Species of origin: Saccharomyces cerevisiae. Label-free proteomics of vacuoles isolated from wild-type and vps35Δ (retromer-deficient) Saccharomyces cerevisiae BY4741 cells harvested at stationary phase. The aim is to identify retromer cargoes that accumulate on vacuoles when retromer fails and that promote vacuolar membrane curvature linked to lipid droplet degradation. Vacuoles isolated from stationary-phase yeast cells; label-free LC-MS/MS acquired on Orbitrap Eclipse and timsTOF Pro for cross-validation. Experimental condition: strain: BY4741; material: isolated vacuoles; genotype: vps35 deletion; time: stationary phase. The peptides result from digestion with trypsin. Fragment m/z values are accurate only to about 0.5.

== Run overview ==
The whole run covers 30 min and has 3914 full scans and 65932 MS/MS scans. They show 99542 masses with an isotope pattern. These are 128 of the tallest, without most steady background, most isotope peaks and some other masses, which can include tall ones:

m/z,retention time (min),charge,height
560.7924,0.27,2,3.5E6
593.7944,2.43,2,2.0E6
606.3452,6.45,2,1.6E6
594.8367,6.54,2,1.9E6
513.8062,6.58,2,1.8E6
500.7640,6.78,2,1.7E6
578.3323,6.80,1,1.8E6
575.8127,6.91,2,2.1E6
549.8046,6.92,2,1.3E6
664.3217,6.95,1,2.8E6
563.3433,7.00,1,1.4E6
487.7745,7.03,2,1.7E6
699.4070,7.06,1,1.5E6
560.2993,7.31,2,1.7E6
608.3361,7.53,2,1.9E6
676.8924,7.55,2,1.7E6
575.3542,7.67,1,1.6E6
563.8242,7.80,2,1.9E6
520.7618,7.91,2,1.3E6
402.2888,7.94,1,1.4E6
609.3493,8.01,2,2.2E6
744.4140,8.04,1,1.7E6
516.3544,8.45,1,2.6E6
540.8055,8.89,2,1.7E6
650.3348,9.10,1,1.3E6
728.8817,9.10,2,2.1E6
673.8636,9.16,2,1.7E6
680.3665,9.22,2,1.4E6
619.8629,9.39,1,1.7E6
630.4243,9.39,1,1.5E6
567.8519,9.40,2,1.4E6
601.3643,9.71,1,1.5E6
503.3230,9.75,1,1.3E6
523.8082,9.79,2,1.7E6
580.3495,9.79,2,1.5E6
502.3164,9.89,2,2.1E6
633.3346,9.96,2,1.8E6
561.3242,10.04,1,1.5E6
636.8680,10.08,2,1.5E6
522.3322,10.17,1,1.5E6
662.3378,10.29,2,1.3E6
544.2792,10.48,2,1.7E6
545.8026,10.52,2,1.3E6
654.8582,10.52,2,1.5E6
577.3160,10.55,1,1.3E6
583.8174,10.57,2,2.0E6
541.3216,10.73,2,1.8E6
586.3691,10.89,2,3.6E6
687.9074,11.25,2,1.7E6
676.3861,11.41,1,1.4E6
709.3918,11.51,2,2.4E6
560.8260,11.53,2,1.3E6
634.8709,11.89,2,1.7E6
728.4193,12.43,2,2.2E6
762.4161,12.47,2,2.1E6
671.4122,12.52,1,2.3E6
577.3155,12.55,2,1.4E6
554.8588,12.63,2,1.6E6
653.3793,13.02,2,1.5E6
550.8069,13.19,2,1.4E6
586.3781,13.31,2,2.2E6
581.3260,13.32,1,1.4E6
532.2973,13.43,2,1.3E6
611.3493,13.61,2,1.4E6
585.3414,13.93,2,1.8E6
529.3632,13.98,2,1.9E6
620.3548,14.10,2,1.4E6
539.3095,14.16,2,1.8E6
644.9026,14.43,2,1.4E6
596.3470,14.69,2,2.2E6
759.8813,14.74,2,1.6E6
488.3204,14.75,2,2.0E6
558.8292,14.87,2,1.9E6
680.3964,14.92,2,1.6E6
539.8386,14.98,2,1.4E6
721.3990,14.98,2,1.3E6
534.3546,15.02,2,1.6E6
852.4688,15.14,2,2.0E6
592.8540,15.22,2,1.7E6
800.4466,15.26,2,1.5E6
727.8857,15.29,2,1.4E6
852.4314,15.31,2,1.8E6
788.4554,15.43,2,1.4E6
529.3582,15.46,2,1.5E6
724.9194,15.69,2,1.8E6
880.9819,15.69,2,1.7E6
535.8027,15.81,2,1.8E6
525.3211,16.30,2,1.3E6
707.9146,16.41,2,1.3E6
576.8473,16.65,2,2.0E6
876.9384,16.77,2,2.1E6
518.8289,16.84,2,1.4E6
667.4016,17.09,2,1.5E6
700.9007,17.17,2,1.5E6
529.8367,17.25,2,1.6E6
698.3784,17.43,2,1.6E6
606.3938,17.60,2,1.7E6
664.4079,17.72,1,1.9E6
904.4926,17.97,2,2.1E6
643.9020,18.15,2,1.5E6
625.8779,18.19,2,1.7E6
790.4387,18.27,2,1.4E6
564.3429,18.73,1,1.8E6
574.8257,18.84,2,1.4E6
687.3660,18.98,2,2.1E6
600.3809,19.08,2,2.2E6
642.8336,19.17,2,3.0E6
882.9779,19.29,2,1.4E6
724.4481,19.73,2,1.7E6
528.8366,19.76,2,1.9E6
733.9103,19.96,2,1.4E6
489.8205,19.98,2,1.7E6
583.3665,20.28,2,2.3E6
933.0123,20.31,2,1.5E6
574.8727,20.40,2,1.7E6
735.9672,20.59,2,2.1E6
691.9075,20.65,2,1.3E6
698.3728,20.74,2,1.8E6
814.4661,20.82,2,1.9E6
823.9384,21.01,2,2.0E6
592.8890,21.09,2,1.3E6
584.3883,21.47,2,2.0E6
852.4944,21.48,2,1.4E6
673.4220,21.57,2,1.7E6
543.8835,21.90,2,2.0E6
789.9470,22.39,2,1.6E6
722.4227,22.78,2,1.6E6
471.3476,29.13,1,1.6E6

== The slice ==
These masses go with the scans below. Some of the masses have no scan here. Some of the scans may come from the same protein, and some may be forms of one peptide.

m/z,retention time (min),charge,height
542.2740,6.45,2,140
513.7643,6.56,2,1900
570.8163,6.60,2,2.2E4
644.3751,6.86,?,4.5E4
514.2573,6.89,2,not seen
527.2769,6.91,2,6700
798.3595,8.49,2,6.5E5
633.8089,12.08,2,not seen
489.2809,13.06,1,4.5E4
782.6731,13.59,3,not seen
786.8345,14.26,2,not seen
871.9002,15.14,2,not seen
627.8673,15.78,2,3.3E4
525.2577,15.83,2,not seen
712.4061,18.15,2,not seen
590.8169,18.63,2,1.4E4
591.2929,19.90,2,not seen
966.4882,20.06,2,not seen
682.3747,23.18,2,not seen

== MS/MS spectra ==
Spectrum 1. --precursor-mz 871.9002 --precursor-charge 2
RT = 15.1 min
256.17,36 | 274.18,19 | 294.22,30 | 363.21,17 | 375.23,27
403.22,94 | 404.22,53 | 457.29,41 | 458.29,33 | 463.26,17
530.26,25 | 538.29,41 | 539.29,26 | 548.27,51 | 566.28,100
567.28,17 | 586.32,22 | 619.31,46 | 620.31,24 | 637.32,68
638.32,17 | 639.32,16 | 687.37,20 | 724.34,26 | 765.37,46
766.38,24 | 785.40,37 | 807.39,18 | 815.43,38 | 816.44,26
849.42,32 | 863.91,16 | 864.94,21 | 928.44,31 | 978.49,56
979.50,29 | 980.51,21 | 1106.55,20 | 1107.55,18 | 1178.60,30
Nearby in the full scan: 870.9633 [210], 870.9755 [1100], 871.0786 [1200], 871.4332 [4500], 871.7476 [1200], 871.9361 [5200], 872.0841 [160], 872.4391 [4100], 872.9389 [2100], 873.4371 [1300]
Best hit: SSVEYAQYQTEYFK [99%]
Fragment annotation:
566.28: b5
403.22: b4
637.32: b6
978.49: y7
548.27: b5-H2O
765.37: b7
619.31: b6-H2O
457.29: y3
538.29: a5
815.43: y6
256.17: b3-H2O
928.44: b8
294.22: y2
979.50: y7 iso1
375.23: a4
816.44: y6 iso1
766.38: b7 iso1
620.31: b6-H2O iso1
586.32: y4
1106.55: y8
687.37: y5
274.18: b3
638.32: b6 iso1
567.28: b5 iso1

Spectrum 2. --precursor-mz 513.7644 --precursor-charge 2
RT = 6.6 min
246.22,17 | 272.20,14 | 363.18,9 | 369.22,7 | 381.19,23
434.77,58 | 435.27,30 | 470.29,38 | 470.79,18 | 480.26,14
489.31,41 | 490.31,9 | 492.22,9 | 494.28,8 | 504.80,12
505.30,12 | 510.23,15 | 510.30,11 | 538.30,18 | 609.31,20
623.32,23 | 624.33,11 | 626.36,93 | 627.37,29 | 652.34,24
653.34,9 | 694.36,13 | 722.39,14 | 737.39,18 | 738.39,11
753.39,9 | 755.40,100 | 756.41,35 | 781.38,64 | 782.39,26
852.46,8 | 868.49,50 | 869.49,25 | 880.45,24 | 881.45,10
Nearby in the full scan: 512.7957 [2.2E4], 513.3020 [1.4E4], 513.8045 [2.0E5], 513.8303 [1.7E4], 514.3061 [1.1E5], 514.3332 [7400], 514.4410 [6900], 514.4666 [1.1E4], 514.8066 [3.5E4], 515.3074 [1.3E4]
Best hit: SALEHNEVK [99%]
Fragment annotation:
755.40: y6
626.36: y5
781.38: b7
434.77: y7++
868.49: y7
489.31: y4
470.29: y8++
756.41: y6 iso1
627.37: y5 iso1
782.39: b7 iso1
869.49: y7 iso1
652.34: b6
880.45: b8
609.31: y5-NH3
538.30: b5
737.39: y6-H2O
246.22: y2
272.20: b3
504.80: p-H2O++
510.30: a5
881.45: b8 iso1
653.34: b6 iso1
490.31: y4 iso1
753.39: a7
852.46: a8
369.22: y6-H2O++

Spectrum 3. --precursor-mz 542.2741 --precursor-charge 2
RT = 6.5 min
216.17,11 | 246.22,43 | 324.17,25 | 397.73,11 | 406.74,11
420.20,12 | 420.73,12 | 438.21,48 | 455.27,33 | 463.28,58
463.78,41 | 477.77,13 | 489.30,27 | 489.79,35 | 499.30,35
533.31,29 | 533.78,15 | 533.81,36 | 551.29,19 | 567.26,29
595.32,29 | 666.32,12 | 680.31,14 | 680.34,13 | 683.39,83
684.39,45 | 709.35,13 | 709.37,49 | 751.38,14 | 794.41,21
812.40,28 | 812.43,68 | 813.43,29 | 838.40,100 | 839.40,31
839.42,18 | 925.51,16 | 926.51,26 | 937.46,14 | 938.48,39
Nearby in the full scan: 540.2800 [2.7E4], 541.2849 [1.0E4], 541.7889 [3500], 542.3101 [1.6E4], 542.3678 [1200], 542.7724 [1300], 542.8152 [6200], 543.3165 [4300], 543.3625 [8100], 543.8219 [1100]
Relative to scan 2, this peptide measures about 57.02 Da heavier. Shared peaks include that scan's y2 and y4. Shifted by that mass: scan 2's b5 to 595.32, b6 to 709.37, b7 to 838.40, b8 to 937.46, y5 to 683.39.
Best hit: SALEH[Carbamidomethyl]NEVK [75%]
Fragment annotation:
838.40: b7
683.39: y5
812.43: y6
463.28: y7++
709.37: b6
684.39: y5 iso1
246.22: y2
839.40: b7 iso1
533.31: p-H2O++
813.43: y6 iso1
595.32: b5
489.30: y4
794.41: y6-H2O
925.51: y7
937.46: b8
666.32: y5-NH3
397.73: y6-H2O++
406.74: y6++

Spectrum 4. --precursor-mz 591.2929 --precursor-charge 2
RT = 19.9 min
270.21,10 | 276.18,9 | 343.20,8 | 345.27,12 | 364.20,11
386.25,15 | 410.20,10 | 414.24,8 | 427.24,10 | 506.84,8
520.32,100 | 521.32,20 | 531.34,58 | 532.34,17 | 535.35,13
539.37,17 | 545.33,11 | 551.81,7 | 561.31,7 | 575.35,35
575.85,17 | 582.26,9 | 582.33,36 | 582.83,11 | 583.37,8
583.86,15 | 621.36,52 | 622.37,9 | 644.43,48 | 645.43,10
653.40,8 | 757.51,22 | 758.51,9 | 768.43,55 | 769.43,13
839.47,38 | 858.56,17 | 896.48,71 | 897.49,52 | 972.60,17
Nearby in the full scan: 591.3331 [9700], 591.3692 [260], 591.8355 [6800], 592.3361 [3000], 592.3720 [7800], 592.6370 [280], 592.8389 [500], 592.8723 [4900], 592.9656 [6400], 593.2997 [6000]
Best hit: N[Deamidated]GLGAFTPFEK [95%]
Fragment annotation:
520.32: y4
896.48: y8
768.43: y6
621.36: y5
897.49: y8 iso1
644.43: b7-H2O
839.47: y7
582.33: p-H2O++
521.32: y4 iso1
386.25: a5
769.43: y6 iso1
645.43: b7-H2O iso1
622.37: y5 iso1
276.18: y2
343.20: b4
414.24: b5
561.31: b6

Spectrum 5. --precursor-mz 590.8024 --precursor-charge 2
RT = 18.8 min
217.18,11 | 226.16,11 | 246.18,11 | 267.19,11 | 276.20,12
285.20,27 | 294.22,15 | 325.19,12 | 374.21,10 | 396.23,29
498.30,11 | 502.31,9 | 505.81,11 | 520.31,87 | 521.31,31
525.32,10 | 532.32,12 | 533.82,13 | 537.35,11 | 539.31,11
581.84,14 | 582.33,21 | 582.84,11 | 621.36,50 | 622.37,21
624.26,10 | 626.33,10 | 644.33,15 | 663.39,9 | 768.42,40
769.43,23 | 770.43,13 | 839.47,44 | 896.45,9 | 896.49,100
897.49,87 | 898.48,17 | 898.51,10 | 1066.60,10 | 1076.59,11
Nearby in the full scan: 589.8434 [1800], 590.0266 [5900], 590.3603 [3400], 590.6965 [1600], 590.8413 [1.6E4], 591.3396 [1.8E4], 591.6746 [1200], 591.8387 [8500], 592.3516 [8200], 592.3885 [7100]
Compared with scan 4, the neutral mass is about 0.98 Da lighter. Recurring here: that scan's y2, y4, y5, y6, y7 and y8.
Best hit: NGLGAFTPFEK [99%]
Fragment annotation:
896.49: y8
520.31: y4
621.36: y5
839.47: y7
768.42: y6
521.31: y4 iso1
396.23: b5-NH3
285.20: b3
769.43: y6 iso1
622.37: y5 iso1
644.33: b7-NH3
581.84: p-H2O++
533.82: y10++
325.19: b4-NH3
532.32: a6
276.20: y2
267.19: b3-H2O
1066.60: y10
502.31: y4-H2O

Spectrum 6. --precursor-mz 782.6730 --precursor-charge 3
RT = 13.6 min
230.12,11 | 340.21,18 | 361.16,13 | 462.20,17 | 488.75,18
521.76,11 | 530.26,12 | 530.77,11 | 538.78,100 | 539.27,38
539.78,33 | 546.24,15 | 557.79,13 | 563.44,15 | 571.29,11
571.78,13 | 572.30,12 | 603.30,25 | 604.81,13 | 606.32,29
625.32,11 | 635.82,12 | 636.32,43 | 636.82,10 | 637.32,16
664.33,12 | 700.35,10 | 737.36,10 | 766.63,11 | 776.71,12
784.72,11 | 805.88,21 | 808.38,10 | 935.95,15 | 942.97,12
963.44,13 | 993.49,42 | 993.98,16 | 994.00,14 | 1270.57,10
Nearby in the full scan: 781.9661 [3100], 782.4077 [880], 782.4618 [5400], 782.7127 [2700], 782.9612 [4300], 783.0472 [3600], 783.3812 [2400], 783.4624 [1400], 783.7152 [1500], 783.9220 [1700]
Best hit: NDMTTMK[Carbamidomethyl]YVEPGNAMSGEGEK [70%] or NDMTTM[Carbamidomethyl]KYVEPGNAMSGEGEK [5%]
The peaks do not settle the modification site.
Fragment annotation (top candidate):
538.78: y11++
993.49: y18++
606.32: y6
603.30: y12++
462.20: b4 or y4
546.24: b5-NH3
361.16: b3
942.97: y17++ or b17++
635.82: b10++
776.71: p-H2O+++
521.76: b8++
230.12: b2
571.29: b9++
1270.57: b10
737.36: y7
808.38: y8

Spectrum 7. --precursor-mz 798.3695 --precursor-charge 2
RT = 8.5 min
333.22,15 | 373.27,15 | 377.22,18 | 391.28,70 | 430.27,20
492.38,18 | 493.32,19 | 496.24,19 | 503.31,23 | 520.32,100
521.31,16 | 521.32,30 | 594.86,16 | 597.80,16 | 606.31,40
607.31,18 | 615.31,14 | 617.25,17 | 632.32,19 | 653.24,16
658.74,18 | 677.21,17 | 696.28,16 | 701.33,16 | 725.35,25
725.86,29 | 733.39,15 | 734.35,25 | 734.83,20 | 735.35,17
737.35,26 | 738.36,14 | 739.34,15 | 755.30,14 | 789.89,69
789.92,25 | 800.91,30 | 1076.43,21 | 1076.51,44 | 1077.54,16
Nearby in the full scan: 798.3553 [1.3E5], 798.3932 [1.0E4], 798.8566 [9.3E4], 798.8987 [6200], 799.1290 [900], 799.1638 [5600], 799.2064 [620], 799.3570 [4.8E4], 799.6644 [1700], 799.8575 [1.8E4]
Best hit: KYVEPGNAMSGEGEK [99%]
Fragment annotation:
520.32: b4
391.28: b3
1076.51: y11
606.31: y6
737.35: y7
734.35: y14++
725.35: b14++ or y14-H2O++
503.31: b4-NH3
430.27: b8++
492.38: a4
607.31: y6 iso1
617.25: b5
521.31: b4 iso1
333.22: y3
373.27: b3-H2O
738.36: y7 iso1

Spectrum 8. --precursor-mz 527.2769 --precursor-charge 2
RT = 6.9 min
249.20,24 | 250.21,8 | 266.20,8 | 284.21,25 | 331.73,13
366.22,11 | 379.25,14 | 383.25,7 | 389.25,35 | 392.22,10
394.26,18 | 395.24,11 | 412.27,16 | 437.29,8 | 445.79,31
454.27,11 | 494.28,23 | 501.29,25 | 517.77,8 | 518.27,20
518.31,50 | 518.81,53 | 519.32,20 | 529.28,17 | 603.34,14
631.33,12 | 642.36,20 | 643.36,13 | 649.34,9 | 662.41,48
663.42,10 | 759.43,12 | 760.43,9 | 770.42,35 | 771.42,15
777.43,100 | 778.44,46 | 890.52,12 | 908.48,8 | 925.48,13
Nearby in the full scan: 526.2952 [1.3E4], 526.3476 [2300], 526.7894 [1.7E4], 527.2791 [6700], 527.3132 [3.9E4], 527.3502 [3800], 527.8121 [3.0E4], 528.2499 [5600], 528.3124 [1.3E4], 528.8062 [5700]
Best hit: YIDHLQHK [99%]
Fragment annotation:
777.43: y6
518.31: p-H2O++
662.41: y5
778.44: y6 iso1
770.42: b6
389.25: y6++
445.79: y7++
284.21: y2
501.29: a4
249.20: a2
642.36: b5
394.26: y3-H2O
529.28: b4
412.27: y3
771.42: b6 iso1
331.73: y5++
890.52: y7
759.43: y6-H2O
454.27: b7++
663.42: y5 iso1
392.22: b3
266.20: y2-H2O

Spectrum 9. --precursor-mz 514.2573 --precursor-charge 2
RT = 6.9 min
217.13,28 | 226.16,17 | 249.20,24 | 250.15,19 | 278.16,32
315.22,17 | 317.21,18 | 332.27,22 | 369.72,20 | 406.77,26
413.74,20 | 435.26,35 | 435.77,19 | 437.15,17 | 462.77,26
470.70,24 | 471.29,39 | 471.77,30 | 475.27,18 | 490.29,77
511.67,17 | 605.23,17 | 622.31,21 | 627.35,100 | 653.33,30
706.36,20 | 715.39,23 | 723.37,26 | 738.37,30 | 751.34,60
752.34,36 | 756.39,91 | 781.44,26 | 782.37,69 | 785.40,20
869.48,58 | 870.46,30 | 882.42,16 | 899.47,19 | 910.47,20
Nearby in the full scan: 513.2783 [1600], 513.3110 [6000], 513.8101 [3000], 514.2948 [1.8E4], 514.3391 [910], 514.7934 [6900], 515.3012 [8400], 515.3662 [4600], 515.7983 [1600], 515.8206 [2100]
Best hit: SALEHN[Deamidated]EVK [98%]
Fragment annotation:
627.35: y5
756.39: y6
490.29: y4
782.37: b7
869.48: y7
435.26: y7++
870.46: y7 iso1
653.33: b6
470.70: y8++

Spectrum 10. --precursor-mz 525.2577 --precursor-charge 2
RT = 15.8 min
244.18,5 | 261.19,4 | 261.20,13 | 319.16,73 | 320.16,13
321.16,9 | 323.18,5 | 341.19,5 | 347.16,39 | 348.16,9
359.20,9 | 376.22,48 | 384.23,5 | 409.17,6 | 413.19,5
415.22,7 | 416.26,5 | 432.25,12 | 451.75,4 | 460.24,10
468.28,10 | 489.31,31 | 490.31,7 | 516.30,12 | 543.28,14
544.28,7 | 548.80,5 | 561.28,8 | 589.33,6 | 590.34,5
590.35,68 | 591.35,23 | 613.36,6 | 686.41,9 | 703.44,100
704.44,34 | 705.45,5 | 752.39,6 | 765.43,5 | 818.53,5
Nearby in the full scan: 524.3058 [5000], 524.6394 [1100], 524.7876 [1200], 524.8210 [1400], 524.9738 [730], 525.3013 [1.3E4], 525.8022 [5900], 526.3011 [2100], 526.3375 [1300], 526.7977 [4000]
Best hit: C[Carbamidomethyl]WITIDNK [99%]
Fragment annotation:
703.44: y6
319.16: a2
590.35: y5
376.22: y3
347.16: b2
704.44: y6 iso1
489.31: y4
591.35: y5 iso1
543.28: b4-H2O
261.20: y2
516.30: p-H2O++
432.25: a3
460.24: b3
359.20: y3-NH3
686.41: y6-NH3
561.28: b4
490.31: y4 iso1
244.18: y2-NH3

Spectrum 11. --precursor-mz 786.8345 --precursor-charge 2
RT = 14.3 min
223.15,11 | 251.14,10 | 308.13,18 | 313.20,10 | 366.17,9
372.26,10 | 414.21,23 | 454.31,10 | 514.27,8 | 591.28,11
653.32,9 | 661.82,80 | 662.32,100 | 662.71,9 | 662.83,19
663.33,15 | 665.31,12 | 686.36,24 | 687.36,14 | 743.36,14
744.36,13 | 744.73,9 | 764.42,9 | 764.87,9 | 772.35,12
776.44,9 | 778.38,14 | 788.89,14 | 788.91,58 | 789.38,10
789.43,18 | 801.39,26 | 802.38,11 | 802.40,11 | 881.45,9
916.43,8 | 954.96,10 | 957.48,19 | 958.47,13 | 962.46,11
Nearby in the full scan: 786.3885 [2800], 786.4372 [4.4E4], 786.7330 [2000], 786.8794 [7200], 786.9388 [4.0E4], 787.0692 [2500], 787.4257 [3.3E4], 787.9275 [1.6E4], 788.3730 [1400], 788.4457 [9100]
Best hit: SYYN[Deamidated]SGVDYNFSR [95%]
Fragment annotation:
661.82: y11++
801.39: y6
686.36: y5
414.21: b3
957.48: y8
687.36: y5 iso1
743.36: y12++
958.47: y8 iso1
772.35: b7
802.38: y6 iso1
223.15: a2
251.14: b2

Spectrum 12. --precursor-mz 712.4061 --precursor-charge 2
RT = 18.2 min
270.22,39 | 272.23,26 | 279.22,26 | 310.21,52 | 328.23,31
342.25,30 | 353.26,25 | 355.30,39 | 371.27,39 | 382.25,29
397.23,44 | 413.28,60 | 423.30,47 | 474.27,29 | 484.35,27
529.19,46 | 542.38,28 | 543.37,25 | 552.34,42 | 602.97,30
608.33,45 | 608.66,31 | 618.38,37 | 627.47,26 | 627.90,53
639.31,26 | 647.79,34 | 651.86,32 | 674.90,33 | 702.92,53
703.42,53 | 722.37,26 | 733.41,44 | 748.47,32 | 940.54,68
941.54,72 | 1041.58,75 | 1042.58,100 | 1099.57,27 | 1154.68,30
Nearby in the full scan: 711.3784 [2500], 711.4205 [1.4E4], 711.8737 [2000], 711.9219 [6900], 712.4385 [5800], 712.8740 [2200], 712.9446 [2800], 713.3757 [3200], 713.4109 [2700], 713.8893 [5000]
Best hit: VAVLTSTSIEIYK [99%]
Fragment annotation:
1041.58: y9
940.54: y8
703.42: p-H2O++
310.21: y2
423.30: y3
552.34: y4
270.22: b3
355.30: a4
1154.68: y10
484.35: b5
627.47: y11++

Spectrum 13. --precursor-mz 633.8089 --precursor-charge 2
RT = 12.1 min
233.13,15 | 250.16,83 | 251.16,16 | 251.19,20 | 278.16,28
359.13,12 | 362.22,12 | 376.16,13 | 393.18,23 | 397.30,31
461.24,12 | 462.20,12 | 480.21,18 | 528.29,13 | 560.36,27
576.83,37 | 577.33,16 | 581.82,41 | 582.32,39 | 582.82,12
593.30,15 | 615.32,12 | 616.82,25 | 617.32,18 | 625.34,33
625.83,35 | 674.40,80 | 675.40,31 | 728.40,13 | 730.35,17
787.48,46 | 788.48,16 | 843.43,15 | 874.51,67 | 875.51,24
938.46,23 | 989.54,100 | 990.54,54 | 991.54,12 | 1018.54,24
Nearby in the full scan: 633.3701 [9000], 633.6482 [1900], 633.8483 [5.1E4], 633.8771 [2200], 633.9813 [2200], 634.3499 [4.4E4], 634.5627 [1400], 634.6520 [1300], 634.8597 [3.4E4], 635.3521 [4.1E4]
Best hit: NYDSLNYHLK [99%]
Fragment annotation:
989.54: y8
250.16: a2
674.40: y5
874.51: y7
990.54: y8 iso1
787.48: y6
576.83: y9++
397.30: y3
675.40: y5 iso1
278.16: b2
560.36: y4
875.51: y7 iso1
393.18: b3
480.21: b4
788.48: y6 iso1
593.30: b5
376.16: b3-NH3

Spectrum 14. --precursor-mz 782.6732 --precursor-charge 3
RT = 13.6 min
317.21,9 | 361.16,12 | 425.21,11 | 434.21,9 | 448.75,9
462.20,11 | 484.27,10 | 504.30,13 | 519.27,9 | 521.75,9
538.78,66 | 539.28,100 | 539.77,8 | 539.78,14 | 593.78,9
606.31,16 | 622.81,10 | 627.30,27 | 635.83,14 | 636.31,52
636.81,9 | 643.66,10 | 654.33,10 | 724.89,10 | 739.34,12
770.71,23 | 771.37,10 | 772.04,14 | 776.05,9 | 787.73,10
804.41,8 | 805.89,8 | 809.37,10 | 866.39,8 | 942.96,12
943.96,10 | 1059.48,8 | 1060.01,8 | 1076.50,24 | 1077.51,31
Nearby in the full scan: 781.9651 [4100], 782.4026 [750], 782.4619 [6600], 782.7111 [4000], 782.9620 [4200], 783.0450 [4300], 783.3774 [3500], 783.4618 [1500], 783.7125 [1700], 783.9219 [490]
Best hit: NDMTTMK[Carbamidomethyl]YVEPGNAMSGEGEK [35%] or NDMTTM[Carbamidomethyl]KYVEPGNAMSGEGEK [5%]
The peaks do not settle the modification site.
Fragment annotation (top candidate):
538.78: y11++
1076.50: y11
606.31: y6
635.83: b10++
361.16: b3
942.96: y17++ or b17++
462.20: y4 or b4
521.75: b8++
519.27: y5
434.21: a4

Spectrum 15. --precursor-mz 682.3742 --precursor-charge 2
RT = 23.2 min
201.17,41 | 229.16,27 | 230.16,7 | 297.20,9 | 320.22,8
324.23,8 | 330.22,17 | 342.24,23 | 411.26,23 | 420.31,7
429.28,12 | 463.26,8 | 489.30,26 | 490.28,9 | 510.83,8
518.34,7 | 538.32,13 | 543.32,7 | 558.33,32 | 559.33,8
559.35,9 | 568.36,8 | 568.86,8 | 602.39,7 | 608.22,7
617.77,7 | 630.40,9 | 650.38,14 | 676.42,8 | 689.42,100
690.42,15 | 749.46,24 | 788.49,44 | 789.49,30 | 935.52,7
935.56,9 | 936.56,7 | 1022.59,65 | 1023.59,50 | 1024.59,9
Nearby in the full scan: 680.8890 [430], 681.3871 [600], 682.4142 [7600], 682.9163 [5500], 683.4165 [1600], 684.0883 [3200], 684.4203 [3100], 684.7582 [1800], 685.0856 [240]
Best hit: DIISFVSLDVQK [99%]
Fragment annotation:
689.42: y6
1022.59: y9
1023.59: y9 iso1
788.49: y7
201.17: a2
558.33: b5-H2O
229.16: b2
489.30: y4
342.24: b3
411.26: b4-H2O
690.42: y6 iso1
429.28: b4
490.28: y4 iso1
935.56: y8
324.23: b3-H2O
559.33: b5-H2O iso1
568.36: y10++
602.39: y5
936.56: y8 iso1

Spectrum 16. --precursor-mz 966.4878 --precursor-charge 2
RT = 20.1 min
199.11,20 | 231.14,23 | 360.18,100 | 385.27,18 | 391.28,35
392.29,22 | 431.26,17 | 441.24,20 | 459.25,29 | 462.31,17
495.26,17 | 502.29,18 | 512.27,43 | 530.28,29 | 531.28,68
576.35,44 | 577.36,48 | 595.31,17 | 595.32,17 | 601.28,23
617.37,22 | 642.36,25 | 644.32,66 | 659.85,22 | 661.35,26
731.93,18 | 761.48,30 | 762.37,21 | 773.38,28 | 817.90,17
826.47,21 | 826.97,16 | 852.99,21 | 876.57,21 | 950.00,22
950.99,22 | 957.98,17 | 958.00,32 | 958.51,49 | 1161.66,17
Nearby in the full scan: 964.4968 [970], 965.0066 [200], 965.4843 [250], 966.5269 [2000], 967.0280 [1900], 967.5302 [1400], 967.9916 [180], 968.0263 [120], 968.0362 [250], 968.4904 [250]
Best hit: TEEVANQAESIAINAMIK [90%]
Fragment annotation:
360.18: b3
644.32: b6
576.35: y5
512.27: b5-H2O
391.28: y3
459.25: b4
530.28: b5
231.14: b2
826.47: b8-NH3
441.24: b4-H2O
502.29: a5
431.26: a4
462.31: y4

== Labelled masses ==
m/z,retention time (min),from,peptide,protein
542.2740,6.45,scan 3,SALEH[Carbamidomethyl]NEVK (uncertain),"PHO88, if the peptide is right"
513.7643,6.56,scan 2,SALEHNEVK,PHO88
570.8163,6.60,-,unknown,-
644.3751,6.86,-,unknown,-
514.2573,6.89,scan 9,SALEHN[Deamidated]EVK,PHO88
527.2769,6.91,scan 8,YIDHLQHK,NUP170
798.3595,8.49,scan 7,KYVEPGNAMSGEGEK,PHO88
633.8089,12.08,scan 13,NYDSLNYHLK,NUP170
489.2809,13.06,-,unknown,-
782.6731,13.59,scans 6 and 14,NDMTTMK[Carbamidomethyl]YVEPGNAMSGEGEK (uncertain),"PHO88, if the peptide is right"
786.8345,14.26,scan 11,SYYN[Deamidated]SGVDYNFSR,NUP170
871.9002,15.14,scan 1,SSVEYAQYQTEYFK,TFC1
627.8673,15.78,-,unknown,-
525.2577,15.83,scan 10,C[Carbamidomethyl]WITIDNK,NUP170
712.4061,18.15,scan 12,VAVLTSTSIEIYK,NUP170
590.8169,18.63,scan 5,NGLGAFTPFEK,NUP170
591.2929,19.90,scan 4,N[Deamidated]GLGAFTPFEK,NUP170
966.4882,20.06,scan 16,TEEVANQAESIAINAMIK,NUP170
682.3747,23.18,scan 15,DIISFVSLDVQK,NUP170

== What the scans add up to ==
- Scans 2, 7 and 9: 2 peptides of SRP-independent targeting protein 3 (PHO88, P38264). These scans cover residues 64-78 and 129-137 of its 188 residues. Scans 3, 6 and 14 may belong here too.
- Scans 4, 5, 8, 10, 11, 12, 13, 15 and 16: 8 peptides of Nucleoporin NUP170 (NUP170, P38181). These scans cover residues 107-114, 125-137, 140-150, 182-189, 639-651, 881-898, 931-942 and 1020-1029 of its 1502 residues.